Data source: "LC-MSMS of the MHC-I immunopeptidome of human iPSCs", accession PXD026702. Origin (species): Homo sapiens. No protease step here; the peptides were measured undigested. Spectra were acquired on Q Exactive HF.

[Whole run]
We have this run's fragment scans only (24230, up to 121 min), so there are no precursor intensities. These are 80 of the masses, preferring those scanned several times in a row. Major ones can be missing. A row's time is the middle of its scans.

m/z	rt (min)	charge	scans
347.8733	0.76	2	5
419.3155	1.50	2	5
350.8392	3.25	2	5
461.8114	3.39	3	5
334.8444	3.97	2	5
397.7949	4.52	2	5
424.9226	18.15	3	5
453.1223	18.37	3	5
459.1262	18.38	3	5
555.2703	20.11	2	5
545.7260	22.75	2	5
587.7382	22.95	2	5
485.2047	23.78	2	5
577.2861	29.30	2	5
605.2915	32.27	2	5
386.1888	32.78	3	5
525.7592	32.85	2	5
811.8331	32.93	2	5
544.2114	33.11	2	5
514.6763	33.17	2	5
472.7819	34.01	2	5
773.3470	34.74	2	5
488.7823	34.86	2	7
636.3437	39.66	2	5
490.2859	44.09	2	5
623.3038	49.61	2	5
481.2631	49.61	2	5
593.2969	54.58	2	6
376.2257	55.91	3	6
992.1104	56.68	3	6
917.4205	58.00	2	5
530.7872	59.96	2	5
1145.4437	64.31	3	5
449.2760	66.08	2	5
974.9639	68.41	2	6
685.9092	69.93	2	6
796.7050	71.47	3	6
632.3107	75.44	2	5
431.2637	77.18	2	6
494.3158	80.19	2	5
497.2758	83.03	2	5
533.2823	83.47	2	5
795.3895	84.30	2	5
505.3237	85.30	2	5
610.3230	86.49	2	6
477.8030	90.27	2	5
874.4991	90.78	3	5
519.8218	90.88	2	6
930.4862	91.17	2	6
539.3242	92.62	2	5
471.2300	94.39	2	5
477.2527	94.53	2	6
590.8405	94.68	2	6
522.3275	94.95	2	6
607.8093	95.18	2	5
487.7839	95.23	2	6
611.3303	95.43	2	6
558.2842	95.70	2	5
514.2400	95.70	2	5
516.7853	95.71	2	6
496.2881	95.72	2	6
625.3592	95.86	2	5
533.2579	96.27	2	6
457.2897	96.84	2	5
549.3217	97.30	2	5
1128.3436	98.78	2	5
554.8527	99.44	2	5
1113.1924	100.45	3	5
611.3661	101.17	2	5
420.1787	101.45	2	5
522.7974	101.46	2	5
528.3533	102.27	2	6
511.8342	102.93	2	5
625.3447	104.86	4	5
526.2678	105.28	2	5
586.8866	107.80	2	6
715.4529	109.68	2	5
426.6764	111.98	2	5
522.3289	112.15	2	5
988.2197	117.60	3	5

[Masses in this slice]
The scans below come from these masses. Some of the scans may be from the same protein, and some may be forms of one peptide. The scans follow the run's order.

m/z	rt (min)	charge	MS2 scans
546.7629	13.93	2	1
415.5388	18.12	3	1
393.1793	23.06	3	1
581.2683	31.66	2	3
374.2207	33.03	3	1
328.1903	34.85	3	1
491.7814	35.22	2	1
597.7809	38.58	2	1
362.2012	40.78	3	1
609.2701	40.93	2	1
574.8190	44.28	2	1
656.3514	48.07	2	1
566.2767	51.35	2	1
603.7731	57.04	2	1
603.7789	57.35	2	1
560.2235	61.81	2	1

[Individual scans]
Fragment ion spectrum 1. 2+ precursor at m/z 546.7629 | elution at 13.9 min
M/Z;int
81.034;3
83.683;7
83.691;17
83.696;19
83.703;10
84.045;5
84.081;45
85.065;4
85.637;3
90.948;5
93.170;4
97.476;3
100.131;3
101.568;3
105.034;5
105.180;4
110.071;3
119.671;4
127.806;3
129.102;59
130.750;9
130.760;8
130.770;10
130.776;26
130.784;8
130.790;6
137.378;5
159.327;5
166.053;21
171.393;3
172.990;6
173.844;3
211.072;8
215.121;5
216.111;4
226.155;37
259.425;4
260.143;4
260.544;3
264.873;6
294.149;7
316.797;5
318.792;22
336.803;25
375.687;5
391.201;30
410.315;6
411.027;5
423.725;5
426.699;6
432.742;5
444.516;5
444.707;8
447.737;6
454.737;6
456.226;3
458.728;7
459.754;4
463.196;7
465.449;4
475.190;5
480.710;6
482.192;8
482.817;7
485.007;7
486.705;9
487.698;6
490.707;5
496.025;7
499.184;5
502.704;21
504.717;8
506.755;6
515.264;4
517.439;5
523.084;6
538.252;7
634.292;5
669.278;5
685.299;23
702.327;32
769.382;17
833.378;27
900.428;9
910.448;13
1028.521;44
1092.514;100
Candidates, best first:
1. KMAQENPKM[Oxidation] - secure
Marked peaks: prec at 1092.51 | imm K-NH3 at 84.08 | b6 at 702.33 | y3 at 391.20 | y7 at 833.38 | b6-NH3 at 685.30 | y1 at 166.05 | y7-CH4SO at 769.38 | b8-NH3 at 910.45 | y8-CH4SO at 900.43 | prec-NH3++ at 538.25 | y2 at 294.15 | y5 at 634.29 | imm E-H2O at 84.05 | b2 at 260.14

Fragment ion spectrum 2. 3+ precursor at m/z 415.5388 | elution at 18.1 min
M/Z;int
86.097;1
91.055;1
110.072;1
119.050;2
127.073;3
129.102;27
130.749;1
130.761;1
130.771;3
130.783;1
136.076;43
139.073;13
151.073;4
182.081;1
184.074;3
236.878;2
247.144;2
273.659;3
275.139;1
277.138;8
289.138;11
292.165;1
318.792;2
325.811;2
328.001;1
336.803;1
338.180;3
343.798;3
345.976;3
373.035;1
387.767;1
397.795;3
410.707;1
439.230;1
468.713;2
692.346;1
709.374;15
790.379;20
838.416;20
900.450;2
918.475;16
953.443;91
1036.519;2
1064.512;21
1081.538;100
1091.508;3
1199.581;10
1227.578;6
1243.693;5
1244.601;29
Candidates, best first:
1. YKDENRTRY - secure
Marked peaks: y8 at 1081.54 | y7 at 953.44 | imm Y at 136.08 | prec at 1244.60 | y8-NH3 at 1064.51 | y6 at 838.42 | y5 at 709.37 | y2 at 338.18 | y7-NH3++ at 468.71 | y1 at 182.08 | b2 at 292.17 | b2-NH3 at 275.14 | y5-NH3 at 692.35 | y6-H2O++ at 410.71 | y3 at 439.23

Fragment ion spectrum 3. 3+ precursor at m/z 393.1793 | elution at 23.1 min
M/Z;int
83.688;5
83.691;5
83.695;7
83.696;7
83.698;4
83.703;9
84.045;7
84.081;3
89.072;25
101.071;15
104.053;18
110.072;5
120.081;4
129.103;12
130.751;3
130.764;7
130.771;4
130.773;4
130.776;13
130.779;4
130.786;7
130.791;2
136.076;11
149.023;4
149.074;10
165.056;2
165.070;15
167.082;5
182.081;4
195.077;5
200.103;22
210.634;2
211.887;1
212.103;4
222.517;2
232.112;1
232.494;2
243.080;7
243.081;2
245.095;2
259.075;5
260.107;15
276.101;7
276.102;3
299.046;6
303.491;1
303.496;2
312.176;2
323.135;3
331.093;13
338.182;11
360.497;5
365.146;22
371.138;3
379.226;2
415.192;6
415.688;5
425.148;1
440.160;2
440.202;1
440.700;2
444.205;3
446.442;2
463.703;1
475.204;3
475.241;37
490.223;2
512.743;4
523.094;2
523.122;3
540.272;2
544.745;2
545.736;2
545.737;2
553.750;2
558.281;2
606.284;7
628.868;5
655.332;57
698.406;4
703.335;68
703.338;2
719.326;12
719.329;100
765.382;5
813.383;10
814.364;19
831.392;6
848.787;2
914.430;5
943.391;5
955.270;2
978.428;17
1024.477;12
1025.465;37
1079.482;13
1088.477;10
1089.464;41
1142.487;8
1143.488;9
Candidates, best first:
1. AQM[Oxidation]QPMHRY - secure
Marked peaks: y5 at 703.34 | y8-NH3 at 1089.46 | y3 at 475.24 | b2 at 200.10 | y6-NH3 at 814.36 | imm M at 104.05 | y7 at 978.43 | imm Q at 101.07 | imm Y at 136.08 | y2 at 338.18 | y4 at 606.28 | imm Q-NH3 at 84.05 | y6 at 831.39 | y7-CH4SO at 914.43 | imm H at 110.07 | y1 at 182.08 | y8++ at 553.75

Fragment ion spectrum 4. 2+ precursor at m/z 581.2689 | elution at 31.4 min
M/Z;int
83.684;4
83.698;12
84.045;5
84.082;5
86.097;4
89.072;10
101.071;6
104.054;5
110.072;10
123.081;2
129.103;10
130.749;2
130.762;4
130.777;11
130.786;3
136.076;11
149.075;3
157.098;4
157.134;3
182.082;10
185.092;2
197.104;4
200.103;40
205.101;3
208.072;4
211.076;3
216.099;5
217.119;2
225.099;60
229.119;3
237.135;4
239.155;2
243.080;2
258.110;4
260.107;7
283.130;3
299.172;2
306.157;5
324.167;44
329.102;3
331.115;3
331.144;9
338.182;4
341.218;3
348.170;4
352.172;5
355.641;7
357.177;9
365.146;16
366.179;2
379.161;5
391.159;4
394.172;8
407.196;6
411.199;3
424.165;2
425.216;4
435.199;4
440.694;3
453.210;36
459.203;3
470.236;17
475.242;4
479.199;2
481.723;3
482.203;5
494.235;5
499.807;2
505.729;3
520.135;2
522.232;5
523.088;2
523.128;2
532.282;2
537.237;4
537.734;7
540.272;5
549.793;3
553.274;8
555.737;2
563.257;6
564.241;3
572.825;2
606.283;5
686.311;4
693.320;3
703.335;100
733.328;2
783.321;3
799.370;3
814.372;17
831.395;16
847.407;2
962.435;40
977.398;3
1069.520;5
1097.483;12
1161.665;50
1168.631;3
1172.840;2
Against scan 3, the neutral mass is about 15.99 Da lighter. Shared peaks include scan 3's b2, y1, y2, y3, y4, y5 and y6. Moved by the same mass: scan 3's y7 to 962.44.
Candidates, best first:
1. AQMQPMHRY - secure
Marked peaks: y5 at 703.34 | b2 at 200.10 | y7 at 962.44 | y6-NH3 at 814.37 | y6 at 831.40 | imm Y at 136.08 | imm H at 110.07 | y1 at 182.08 | b3 at 331.14 | imm Q at 101.07 | imm Q-NH3 at 84.05 | y4 at 606.28 | imm M at 104.05 | y5++ at 352.17 | y2 at 338.18 | y8-NH3++ at 537.24 | y3 at 475.24 | y5-NH3 at 686.31 | y7++ at 481.72 | b4 at 459.20

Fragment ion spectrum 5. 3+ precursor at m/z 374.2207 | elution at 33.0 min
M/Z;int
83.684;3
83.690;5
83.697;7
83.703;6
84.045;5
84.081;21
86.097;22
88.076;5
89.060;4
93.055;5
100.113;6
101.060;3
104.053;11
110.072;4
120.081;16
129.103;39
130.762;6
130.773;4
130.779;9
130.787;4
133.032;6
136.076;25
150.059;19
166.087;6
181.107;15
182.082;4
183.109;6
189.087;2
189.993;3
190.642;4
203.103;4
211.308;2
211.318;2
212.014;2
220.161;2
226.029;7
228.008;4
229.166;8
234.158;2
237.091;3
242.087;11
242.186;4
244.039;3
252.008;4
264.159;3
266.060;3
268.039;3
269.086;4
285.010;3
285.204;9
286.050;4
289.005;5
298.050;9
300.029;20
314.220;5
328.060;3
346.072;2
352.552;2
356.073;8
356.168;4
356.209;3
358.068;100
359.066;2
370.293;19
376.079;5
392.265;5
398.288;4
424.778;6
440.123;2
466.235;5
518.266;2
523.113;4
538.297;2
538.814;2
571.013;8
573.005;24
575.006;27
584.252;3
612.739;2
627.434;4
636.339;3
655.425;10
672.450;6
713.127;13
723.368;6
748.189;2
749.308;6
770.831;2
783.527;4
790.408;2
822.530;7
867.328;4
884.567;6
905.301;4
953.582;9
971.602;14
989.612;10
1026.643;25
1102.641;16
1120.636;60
Candidates, best first:
1. RKISGLKTSM - secure
Marked peaks: imm L/I at 86.10 | imm K-NH3 at 84.08 | a3 at 370.29 | y1 at 150.06 | b9 at 971.60 | imm M at 104.05 | b6 at 655.43 | b9-H2O at 953.58 | b2 at 285.20 | b8 at 884.57 | y7 at 723.37 | y4 at 466.24 | b7++ at 392.27 | a6 at 627.43 | b3 at 398.29 | b3-H2O++ at 190.64 | b7 at 783.53 | y2 at 237.09 | y6 at 636.34 | b4-H2O++ at 234.16

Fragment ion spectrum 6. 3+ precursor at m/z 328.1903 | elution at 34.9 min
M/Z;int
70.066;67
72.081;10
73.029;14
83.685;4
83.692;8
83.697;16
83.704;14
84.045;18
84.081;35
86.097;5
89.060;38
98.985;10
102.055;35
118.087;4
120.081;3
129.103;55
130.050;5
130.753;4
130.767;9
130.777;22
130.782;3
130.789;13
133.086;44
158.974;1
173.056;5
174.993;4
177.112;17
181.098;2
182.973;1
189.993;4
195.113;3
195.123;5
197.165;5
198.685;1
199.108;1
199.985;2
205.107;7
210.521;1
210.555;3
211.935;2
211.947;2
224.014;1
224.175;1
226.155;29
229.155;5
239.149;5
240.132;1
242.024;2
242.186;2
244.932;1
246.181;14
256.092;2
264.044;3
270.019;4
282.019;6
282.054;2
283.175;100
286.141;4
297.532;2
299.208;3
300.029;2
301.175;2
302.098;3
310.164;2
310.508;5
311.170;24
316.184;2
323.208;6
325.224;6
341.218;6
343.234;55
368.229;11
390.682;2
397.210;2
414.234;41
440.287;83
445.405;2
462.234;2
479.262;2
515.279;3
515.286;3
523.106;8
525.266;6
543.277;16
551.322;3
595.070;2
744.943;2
Candidates, best first:
1. KIGDEPPKV - secure
Marked peaks: y4 at 440.29 | imm P at 70.07 | y3 at 343.23 | b4 at 414.23 | imm K-NH3 at 84.08 | imm E at 102.06 | imm E-H2O at 84.05 | b5 at 543.28 | y2 at 246.18 | imm V at 72.08 | internal PPK at 323.21 | b5-H2O at 525.27 | y3-H2O at 325.22 | imm L/I at 86.10 | y2-NH3 at 229.16 | y1 at 118.09 | internal IGD at 286.14 | b3 at 299.21 | internal GDE at 302.10 | y5-H2O at 551.32 | a5 at 515.29 | b2 at 242.19 | b4-NH3 at 397.21 | b2-H2O at 224.18 | b4-NH3++ at 199.11

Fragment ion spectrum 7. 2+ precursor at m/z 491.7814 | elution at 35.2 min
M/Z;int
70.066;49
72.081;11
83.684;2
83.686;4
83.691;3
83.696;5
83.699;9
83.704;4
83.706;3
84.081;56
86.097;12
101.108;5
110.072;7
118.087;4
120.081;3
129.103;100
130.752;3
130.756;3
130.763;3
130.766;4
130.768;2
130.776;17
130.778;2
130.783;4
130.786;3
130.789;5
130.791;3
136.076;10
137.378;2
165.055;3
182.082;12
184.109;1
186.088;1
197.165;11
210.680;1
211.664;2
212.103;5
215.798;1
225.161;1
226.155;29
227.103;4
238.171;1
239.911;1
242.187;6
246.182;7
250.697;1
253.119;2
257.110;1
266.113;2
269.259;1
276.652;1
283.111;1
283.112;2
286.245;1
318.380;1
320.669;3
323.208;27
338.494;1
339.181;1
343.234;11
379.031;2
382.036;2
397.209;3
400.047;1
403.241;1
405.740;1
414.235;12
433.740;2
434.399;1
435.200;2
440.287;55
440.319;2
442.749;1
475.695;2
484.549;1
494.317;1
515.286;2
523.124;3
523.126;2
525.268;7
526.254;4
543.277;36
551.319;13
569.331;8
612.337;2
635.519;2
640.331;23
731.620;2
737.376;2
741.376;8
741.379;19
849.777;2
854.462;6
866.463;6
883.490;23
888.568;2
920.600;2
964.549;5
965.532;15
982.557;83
Same neutral mass as scan 6, at another charge and at about the same time. Recurring here: that scan's b2, b4, b5, y1, y2, y3 and y4.
Candidates, best first:
1. KIGDEPPKV - secure
Marked peaks: prec at 982.56 | imm K-NH3 at 84.08 | y4 at 440.29 | imm P at 70.07 | b5 at 543.28 | internal PPK at 323.21 | b6 at 640.33 | y7 at 741.38 | y5-H2O at 551.32 | b4 at 414.24 | imm L/I at 86.10 | y3 at 343.23 | imm V at 72.08 | y5 at 569.33 | y2 at 246.18 | b5-H2O at 525.27 | y8 at 854.46 | b2 at 242.19 | a1 at 101.11 | y1 at 118.09 | b5-NH3 at 526.25 | b4-NH3 at 397.21 | b6++ at 320.67 | a6 at 612.34 | b7 at 737.38 | a5 at 515.29 | y5-NH3++ at 276.65 | b2-NH3 at 225.16

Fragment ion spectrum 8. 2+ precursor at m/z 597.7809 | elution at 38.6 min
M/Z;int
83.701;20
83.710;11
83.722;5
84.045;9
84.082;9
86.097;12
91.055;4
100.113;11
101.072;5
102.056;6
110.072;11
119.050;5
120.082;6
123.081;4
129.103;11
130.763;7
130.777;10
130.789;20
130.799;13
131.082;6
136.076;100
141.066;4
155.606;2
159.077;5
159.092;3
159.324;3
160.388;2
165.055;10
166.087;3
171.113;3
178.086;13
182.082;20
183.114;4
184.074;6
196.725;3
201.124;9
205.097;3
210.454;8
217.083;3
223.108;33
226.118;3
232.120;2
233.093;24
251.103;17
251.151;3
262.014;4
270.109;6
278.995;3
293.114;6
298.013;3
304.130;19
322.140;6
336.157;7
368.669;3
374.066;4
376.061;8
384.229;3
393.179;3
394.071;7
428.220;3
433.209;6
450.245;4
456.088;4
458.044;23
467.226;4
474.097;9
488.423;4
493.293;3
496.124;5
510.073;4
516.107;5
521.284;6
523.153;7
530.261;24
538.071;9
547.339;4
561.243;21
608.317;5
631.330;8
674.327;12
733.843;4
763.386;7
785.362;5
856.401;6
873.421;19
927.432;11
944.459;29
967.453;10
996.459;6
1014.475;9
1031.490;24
Candidates, best first:
1. YSAAQLHNQY - secure
Marked peaks: imm Y at 136.08 | a2 at 223.11 | y8 at 944.46 | b2-H2O at 233.09 | y9 at 1031.49 | y4 at 561.24 | y1 at 182.08 | y7 at 873.42 | b3-H2O at 304.13 | b2 at 251.10 | imm L/I at 86.10 | y5 at 674.33 | y8-NH3 at 927.43 | imm H at 110.07 | y9-NH3 at 1014.48 | imm Q-NH3 at 84.05 | internal SA-CO at 131.08 | y7-NH3 at 856.40 | y2-NH3 at 293.11 | b3 at 322.14 | b9-NH3 at 996.46 | imm Q at 101.07 | internal SA at 159.08 | y6-NH3 at 785.36 | internal AQLH at 450.25 | internal SA-H2O at 141.07 | b4 at 393.18 | internal LH at 251.15

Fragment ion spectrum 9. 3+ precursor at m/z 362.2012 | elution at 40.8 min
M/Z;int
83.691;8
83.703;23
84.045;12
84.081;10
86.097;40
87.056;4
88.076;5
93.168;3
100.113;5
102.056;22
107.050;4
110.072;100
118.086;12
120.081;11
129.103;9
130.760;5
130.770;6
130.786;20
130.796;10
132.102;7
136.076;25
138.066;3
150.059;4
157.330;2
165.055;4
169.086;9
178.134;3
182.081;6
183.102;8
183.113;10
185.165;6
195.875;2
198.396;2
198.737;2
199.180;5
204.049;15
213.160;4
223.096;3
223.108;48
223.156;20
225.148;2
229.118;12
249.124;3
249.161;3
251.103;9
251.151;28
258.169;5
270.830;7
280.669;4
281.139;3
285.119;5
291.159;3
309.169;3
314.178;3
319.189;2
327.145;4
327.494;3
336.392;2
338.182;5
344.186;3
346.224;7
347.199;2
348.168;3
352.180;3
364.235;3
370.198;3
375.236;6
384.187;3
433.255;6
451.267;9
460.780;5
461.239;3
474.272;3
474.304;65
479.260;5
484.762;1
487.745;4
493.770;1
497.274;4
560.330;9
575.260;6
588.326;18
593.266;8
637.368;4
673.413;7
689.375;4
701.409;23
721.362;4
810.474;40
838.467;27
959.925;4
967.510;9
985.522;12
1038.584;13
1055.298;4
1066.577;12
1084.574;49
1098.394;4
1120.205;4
Candidates, best first:
1. HILSHLHEV - secure
Marked peaks: imm H at 110.07 | imm L/I at 86.10 | a7 at 810.47 | b2 at 251.15 | b7 at 838.47 | b6 at 701.41 | imm E at 102.06 | a2 at 223.16 | b5 at 588.33 | imm E-H2O at 84.05 | y1 at 118.09 | y2-H2O at 229.12 | b8 at 967.51 | a5 at 560.33 | b4 at 451.27 | b3-H2O at 346.22 | a6 at 673.41 | b4-H2O at 433.26 | internal LSH at 338.18 | y4-H2O at 479.26 | y6 at 721.36 | y4 at 497.27 | y8++ at 474.27 | b3 at 364.24 | y3 at 384.19 | y6-H2O++ at 352.18

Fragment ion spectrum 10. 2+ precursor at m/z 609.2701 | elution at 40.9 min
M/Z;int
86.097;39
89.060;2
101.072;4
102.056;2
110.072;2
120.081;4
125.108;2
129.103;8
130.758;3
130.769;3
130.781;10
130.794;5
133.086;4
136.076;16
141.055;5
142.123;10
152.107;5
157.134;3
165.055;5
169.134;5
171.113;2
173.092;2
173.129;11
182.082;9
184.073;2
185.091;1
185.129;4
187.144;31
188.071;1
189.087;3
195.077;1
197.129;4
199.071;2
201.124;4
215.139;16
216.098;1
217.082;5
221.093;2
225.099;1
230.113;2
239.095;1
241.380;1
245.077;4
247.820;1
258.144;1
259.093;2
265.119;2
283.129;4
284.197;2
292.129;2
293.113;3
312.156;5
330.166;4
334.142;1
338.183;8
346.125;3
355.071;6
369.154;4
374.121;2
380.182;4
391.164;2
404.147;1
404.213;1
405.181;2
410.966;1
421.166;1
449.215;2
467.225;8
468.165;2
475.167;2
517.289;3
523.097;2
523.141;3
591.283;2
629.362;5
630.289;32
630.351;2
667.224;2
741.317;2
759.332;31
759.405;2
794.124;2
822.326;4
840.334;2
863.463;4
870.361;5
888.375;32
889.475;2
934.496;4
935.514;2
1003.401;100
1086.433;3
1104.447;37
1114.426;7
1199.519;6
Candidates, best first:
1. LTDEEYERY - secure
Marked peaks: y7 at 1003.40 | imm L/I at 86.10 | y8 at 1104.45 | y6 at 888.38 | y4 at 630.29 | y5 at 759.33 | a2 at 187.14 | b2 at 215.14 | imm Y at 136.08 | y1 at 182.08 | y3 at 467.23 | y2 at 338.18 | internal TD at 217.08 | b3-H2O at 312.16 | y6-H2O at 870.36 | b2-H2O at 197.13 | internal DE at 245.08 | b3 at 330.17 | y8-H2O at 1086.43 | internal EY at 293.11 | internal TD-CO at 189.09 | internal TDE at 346.13 | imm E at 102.06 | internal TD-H2O at 199.07 | y5-H2O at 741.32 | internal TDEE at 475.17 | internal EE at 259.09 | internal EY-CO at 265.12 | y3-H2O at 449.22 | internal DEE at 374.12

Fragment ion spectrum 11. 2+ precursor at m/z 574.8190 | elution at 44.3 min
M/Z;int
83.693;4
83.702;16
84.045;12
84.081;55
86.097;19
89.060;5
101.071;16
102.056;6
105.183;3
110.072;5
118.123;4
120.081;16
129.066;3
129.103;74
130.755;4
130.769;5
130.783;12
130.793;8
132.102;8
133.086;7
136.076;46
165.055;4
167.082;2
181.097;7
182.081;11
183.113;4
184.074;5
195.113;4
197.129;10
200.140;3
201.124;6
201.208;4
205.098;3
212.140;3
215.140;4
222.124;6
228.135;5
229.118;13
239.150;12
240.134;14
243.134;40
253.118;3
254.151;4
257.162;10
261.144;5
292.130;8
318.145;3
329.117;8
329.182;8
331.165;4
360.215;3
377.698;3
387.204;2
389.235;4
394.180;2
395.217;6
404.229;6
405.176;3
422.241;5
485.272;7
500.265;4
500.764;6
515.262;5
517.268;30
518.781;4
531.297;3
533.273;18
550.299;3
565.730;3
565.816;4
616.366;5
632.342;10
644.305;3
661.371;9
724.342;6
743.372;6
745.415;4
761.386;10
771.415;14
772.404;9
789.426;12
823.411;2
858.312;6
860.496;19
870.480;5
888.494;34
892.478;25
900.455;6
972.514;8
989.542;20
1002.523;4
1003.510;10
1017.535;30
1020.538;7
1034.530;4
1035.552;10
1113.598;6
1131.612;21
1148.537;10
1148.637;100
Candidates, best first:
1. KQFEKQVEL - secure
Marked peaks: prec at 1148.64 | imm K-NH3 at 84.08 | y2-H2O at 243.13 | b7 at 888.49 | b8 at 1017.54 | y7 at 892.48 | a8 at 989.54 | a7 at 860.50 | imm L/I at 86.10 | b4 at 533.27 | imm F at 120.08 | imm Q at 101.07 | b6-H2O at 771.42 | b2-NH3 at 240.13 | b2-H2O at 239.15 | imm E-H2O at 84.05 | b6 at 789.43 | y8-NH3 at 1003.51 | b2 at 257.16 | b5 at 661.37 | b6-NH3 at 772.40 | y1 at 132.10 | internal EKQV at 485.27 | y8 at 1020.54 | b8-NH3++ at 500.76 | b3 at 404.23 | b6++ at 395.22 | imm E at 102.06 | b7-H2O at 870.48 | y5 at 616.37 | b4-H2O at 515.26 | y2 at 261.14 | b8-H2O++ at 500.27 | y8-H2O at 1002.52 | y6 at 745.42 | prec-H2O++ at 565.82 | y3 at 360.22 | internal QFE at 405.18 | b3-NH3 at 387.20

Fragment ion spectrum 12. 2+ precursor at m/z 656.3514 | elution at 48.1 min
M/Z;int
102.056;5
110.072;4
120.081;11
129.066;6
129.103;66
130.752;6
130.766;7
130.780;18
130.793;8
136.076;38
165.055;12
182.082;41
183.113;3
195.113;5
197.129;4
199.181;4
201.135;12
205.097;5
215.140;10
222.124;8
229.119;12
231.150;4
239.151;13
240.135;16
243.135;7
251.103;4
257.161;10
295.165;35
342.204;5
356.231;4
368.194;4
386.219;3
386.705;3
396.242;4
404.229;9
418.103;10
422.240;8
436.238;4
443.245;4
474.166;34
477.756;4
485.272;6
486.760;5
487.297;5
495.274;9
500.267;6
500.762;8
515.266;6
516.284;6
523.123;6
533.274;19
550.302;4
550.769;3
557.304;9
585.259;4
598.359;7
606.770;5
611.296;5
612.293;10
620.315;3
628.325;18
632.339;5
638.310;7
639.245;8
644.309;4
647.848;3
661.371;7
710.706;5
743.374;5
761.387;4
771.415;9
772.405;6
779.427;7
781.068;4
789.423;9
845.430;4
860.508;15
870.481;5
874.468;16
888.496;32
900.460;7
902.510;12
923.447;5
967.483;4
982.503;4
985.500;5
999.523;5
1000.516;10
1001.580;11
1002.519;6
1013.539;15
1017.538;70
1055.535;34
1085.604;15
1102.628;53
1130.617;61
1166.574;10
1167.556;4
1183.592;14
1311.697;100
Relative to scan 11, this peptide measures about 163.06 Da heavier. Recurring here: scan 11's b2, b3, b4, b5, b6, b7 and b8. Moved by the same mass: scan 11's y1 to 295.17 (y2 here), y5 to 779.43 (y6 here), y7 to 1055.54 (y8 here), y8 to 1183.59 (y9 here).
Candidates, best first:
1. KQFEKQVELY - secure
Marked peaks: prec at 1311.70 | b8 at 1017.54 | b9 at 1130.62 | a9 at 1102.63 | y1 at 182.08 | imm Y at 136.08 | y2 at 295.17 | y8 at 1055.54 | b7 at 888.50 | b4 at 533.27 | b2-NH3 at 240.14 | y9 at 1183.59 | b2-H2O at 239.15 | internal VE at 229.12 | imm F at 120.08 | internal EL-CO at 215.14 | y9-NH3 at 1166.57 | b2 at 257.16 | b8-NH3 at 1000.52 | b3 at 404.23 | b6 at 789.42 | b9-NH3++ at 557.30 | b6-H2O at 771.42 | b8-NH3++ at 500.76 | internal EL at 243.14 | y6 at 779.43 | b5 at 661.37 | b4-H2O at 515.27 | internal EKQV at 485.27 | b8-H2O++ at 500.27 | b6-NH3 at 772.41 | imm E at 102.06 | b8-H2O at 999.52 | internal VEL at 342.20 | b7-H2O at 870.48 | internal KQV at 356.23 | b7-NH3++ at 436.24 | b3-H2O at 386.22 | b6-NH3++ at 386.71 | prec-NH3++ at 647.85

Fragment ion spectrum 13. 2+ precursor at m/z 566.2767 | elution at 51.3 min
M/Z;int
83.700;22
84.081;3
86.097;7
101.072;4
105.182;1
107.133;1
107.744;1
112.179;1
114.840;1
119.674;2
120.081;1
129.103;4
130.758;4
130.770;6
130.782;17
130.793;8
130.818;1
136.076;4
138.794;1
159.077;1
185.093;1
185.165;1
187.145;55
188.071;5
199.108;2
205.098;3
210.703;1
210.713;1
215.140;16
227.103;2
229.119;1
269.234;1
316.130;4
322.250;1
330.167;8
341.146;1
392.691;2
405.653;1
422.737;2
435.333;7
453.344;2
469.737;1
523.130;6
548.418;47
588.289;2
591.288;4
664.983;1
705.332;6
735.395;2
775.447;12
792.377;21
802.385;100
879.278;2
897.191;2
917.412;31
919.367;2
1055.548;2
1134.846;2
Candidates, best first:
1. TLDPNTREW - secure
Marked peaks: y6 at 802.39 | a2 at 187.15 | y7 at 917.41 | b2 at 215.14 | b3 at 330.17 | imm L/I at 86.10 | y5 at 705.33 | y4 at 591.29 | y2-H2O at 316.13 | y1 at 205.10 | y6-H2O++ at 392.69 | internal LD at 229.12

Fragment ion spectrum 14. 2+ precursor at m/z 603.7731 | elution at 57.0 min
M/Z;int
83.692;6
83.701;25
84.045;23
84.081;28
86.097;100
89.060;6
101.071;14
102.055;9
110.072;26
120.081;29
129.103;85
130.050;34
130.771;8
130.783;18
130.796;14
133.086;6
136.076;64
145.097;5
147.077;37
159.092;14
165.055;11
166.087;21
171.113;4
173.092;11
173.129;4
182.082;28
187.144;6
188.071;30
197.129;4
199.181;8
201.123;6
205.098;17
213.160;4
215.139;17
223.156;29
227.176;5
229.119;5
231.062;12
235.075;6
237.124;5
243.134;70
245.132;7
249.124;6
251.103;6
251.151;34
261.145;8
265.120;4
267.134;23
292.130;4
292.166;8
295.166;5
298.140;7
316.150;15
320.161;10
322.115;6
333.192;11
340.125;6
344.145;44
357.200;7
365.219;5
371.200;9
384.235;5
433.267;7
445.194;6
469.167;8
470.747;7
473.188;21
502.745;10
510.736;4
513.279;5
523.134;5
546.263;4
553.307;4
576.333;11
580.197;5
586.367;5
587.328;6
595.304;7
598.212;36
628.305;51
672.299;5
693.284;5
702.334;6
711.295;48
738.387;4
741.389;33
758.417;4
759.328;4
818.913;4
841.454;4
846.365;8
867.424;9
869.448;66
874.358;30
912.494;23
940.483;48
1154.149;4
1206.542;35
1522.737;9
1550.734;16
Candidates, best first:
1. DSHEELYKW - secure
Marked peaks: imm L/I at 86.10 | imm Y at 136.08 | b6 at 711.30 | b5 at 598.21 | prec at 1206.54 | b7 at 874.36 | imm K-NH3 at 84.08 | imm H at 110.07 | imm E-H2O at 84.05 | y1 at 205.10 | imm W at 159.09 | y2 at 333.19 | y7++ at 502.75 | imm E at 102.06 | y6 at 867.42 | b4 at 469.17 | a7 at 846.37 | b3 at 340.13 | b3-H2O at 322.12 | b6-H2O at 693.28 | b5-H2O at 580.20 | y8++ at 546.26 | y5 at 738.39
Likely also present: RQVEDLQATF (2+, m/z 603.81): y1 at 166.09 | y2 at 267.13 | b3 at 384.24 | b4 at 513.28 | b5 at 628.31 | b6 at 741.39 | b7 at 869.45 | b8 at 940.48

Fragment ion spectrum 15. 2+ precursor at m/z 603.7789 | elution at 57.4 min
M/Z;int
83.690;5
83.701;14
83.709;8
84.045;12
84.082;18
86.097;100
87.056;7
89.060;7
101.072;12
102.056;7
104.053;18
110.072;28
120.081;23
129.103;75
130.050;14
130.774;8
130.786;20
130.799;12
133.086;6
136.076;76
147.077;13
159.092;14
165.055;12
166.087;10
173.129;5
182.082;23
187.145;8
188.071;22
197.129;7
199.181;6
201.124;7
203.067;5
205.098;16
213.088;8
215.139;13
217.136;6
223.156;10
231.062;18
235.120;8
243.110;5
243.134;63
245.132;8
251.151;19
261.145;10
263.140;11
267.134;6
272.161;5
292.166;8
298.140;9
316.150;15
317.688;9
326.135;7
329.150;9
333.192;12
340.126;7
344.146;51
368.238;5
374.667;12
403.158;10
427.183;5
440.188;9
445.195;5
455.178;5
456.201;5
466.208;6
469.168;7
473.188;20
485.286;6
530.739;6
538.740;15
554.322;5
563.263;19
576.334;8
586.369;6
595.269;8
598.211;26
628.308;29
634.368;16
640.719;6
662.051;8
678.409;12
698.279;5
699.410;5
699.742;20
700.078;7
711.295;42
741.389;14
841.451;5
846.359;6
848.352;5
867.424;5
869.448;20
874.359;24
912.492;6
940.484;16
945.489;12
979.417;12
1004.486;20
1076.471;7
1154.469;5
Same precursor as scan 14 and at about the same time. Recurring here: that scan's b3, b4, b5, b6, b7, y1, y2 and y6.
Candidates, best first:
1. DSHEELYKW - probable
Marked peaks: imm L/I at 86.10 | imm Y at 136.08 | b6 at 711.30 | imm H at 110.07 | b5 at 598.21 | b7 at 874.36 | y7 at 1004.49 | imm K-NH3 at 84.08 | y1 at 205.10 | imm W at 159.09 | y2 at 333.19 | imm E-H2O at 84.05 | b4 at 469.17 | b3 at 340.13 | imm E at 102.06 | a7 at 846.36 | y6 at 867.42 | b2 at 203.07
Likely also present: RQVEDLQATF (2+, m/z 603.81): y1 at 166.09 | y2 at 267.13 | b5 at 628.31 | b6 at 741.39 | b7 at 869.45 | b8 at 940.48

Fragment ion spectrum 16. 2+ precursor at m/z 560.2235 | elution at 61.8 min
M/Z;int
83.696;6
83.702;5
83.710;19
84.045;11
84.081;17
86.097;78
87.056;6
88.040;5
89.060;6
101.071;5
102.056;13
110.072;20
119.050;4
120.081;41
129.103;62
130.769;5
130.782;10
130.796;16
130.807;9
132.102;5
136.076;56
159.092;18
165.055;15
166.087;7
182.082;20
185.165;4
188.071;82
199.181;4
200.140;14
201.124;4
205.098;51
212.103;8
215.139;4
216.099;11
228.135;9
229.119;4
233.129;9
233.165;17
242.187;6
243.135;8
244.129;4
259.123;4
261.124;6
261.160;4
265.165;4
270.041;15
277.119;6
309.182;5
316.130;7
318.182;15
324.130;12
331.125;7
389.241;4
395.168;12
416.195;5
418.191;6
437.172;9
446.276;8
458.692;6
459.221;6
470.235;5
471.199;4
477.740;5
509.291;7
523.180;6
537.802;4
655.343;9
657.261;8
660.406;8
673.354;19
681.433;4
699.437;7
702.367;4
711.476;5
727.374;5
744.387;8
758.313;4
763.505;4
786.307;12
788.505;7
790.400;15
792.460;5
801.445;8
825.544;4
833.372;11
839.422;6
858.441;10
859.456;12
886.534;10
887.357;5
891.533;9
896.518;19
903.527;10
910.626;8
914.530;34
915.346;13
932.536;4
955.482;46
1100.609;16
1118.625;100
Candidates, best first:
1. DAHAFDEEW - secure
Marked peaks: y1 at 205.10 | imm F at 120.08 | imm H at 110.07 | imm W at 159.09 | b8 at 915.35 | imm E at 102.06 | b7 at 786.31 | b4 at 395.17 | b3 at 324.13 | imm E-H2O at 84.05 | b6 at 657.26 | y2-H2O at 316.13 | a8 at 887.36 | a1 at 88.04 | a7 at 758.31
Likely also present: TNDKTIKLW (2+, m/z 559.81): b2 at 216.10 | y2 at 318.18 | b3 at 331.13 | y3 at 446.28 | b4 at 459.22 | y5 at 660.41 | b6 at 673.35 | y6 at 788.51 | b7 at 801.45 | y7 at 903.53 | b8 at 914.53

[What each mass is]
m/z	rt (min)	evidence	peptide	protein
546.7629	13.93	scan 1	KMAQENPKM[Oxidation]	SOX2 (or a close relative)
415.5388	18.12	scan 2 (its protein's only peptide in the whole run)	YKDENRTRY	RBM12B (rests on one peptide)
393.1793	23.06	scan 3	AQM[Oxidation]QPMHRY	SOX2
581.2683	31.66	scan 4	AQMQPMHRY	SOX2
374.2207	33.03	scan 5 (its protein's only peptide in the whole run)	RKISGLKTSM	POLR1D (rests on one peptide)
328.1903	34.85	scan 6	KIGDEPPKV	MLF1
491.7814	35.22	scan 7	KIGDEPPKV	MLF1
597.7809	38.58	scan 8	YSAAQLHNQY	ZIC2
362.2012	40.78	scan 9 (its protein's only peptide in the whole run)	HILSHLHEV	CA14 (rests on one peptide)
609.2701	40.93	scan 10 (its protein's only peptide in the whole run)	LTDEEYERY	PDZD4 (rests on one peptide)
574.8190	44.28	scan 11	KQFEKQVEL	DYNC1H1
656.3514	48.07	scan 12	KQFEKQVELY	DYNC1H1
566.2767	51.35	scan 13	TLDPNTREW	DYNC1H1
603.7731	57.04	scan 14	DSHEELYKW	DYNC1H1
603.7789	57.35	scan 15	DSHEELYKW	DYNC1H1
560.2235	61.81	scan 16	DAHAFDEEW	MLF1

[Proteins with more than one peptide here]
- Scans 1, 3 and 4: 2 peptides of Transcription factor SOX-2 (SOX2, P48431). These scans cover residues 58-66 and 192-200 of its 317 residues. 1 of the peptides could also come from a close relative.
- Scans 6, 7 and 16: 2 peptides of Myeloid leukemia factor 1 (MLF1, P58340). These scans cover residues 115-123 and 191-199 of its 268 residues.
- Scans 11, 12, 13, 14 and 15: 4 peptides of Cytoplasmic dynein 1 heavy chain 1 (DYNC1H1, Q14204). These scans cover residues 1181-1190, 2267-2275 and 3045-3053 of its 4646 residues.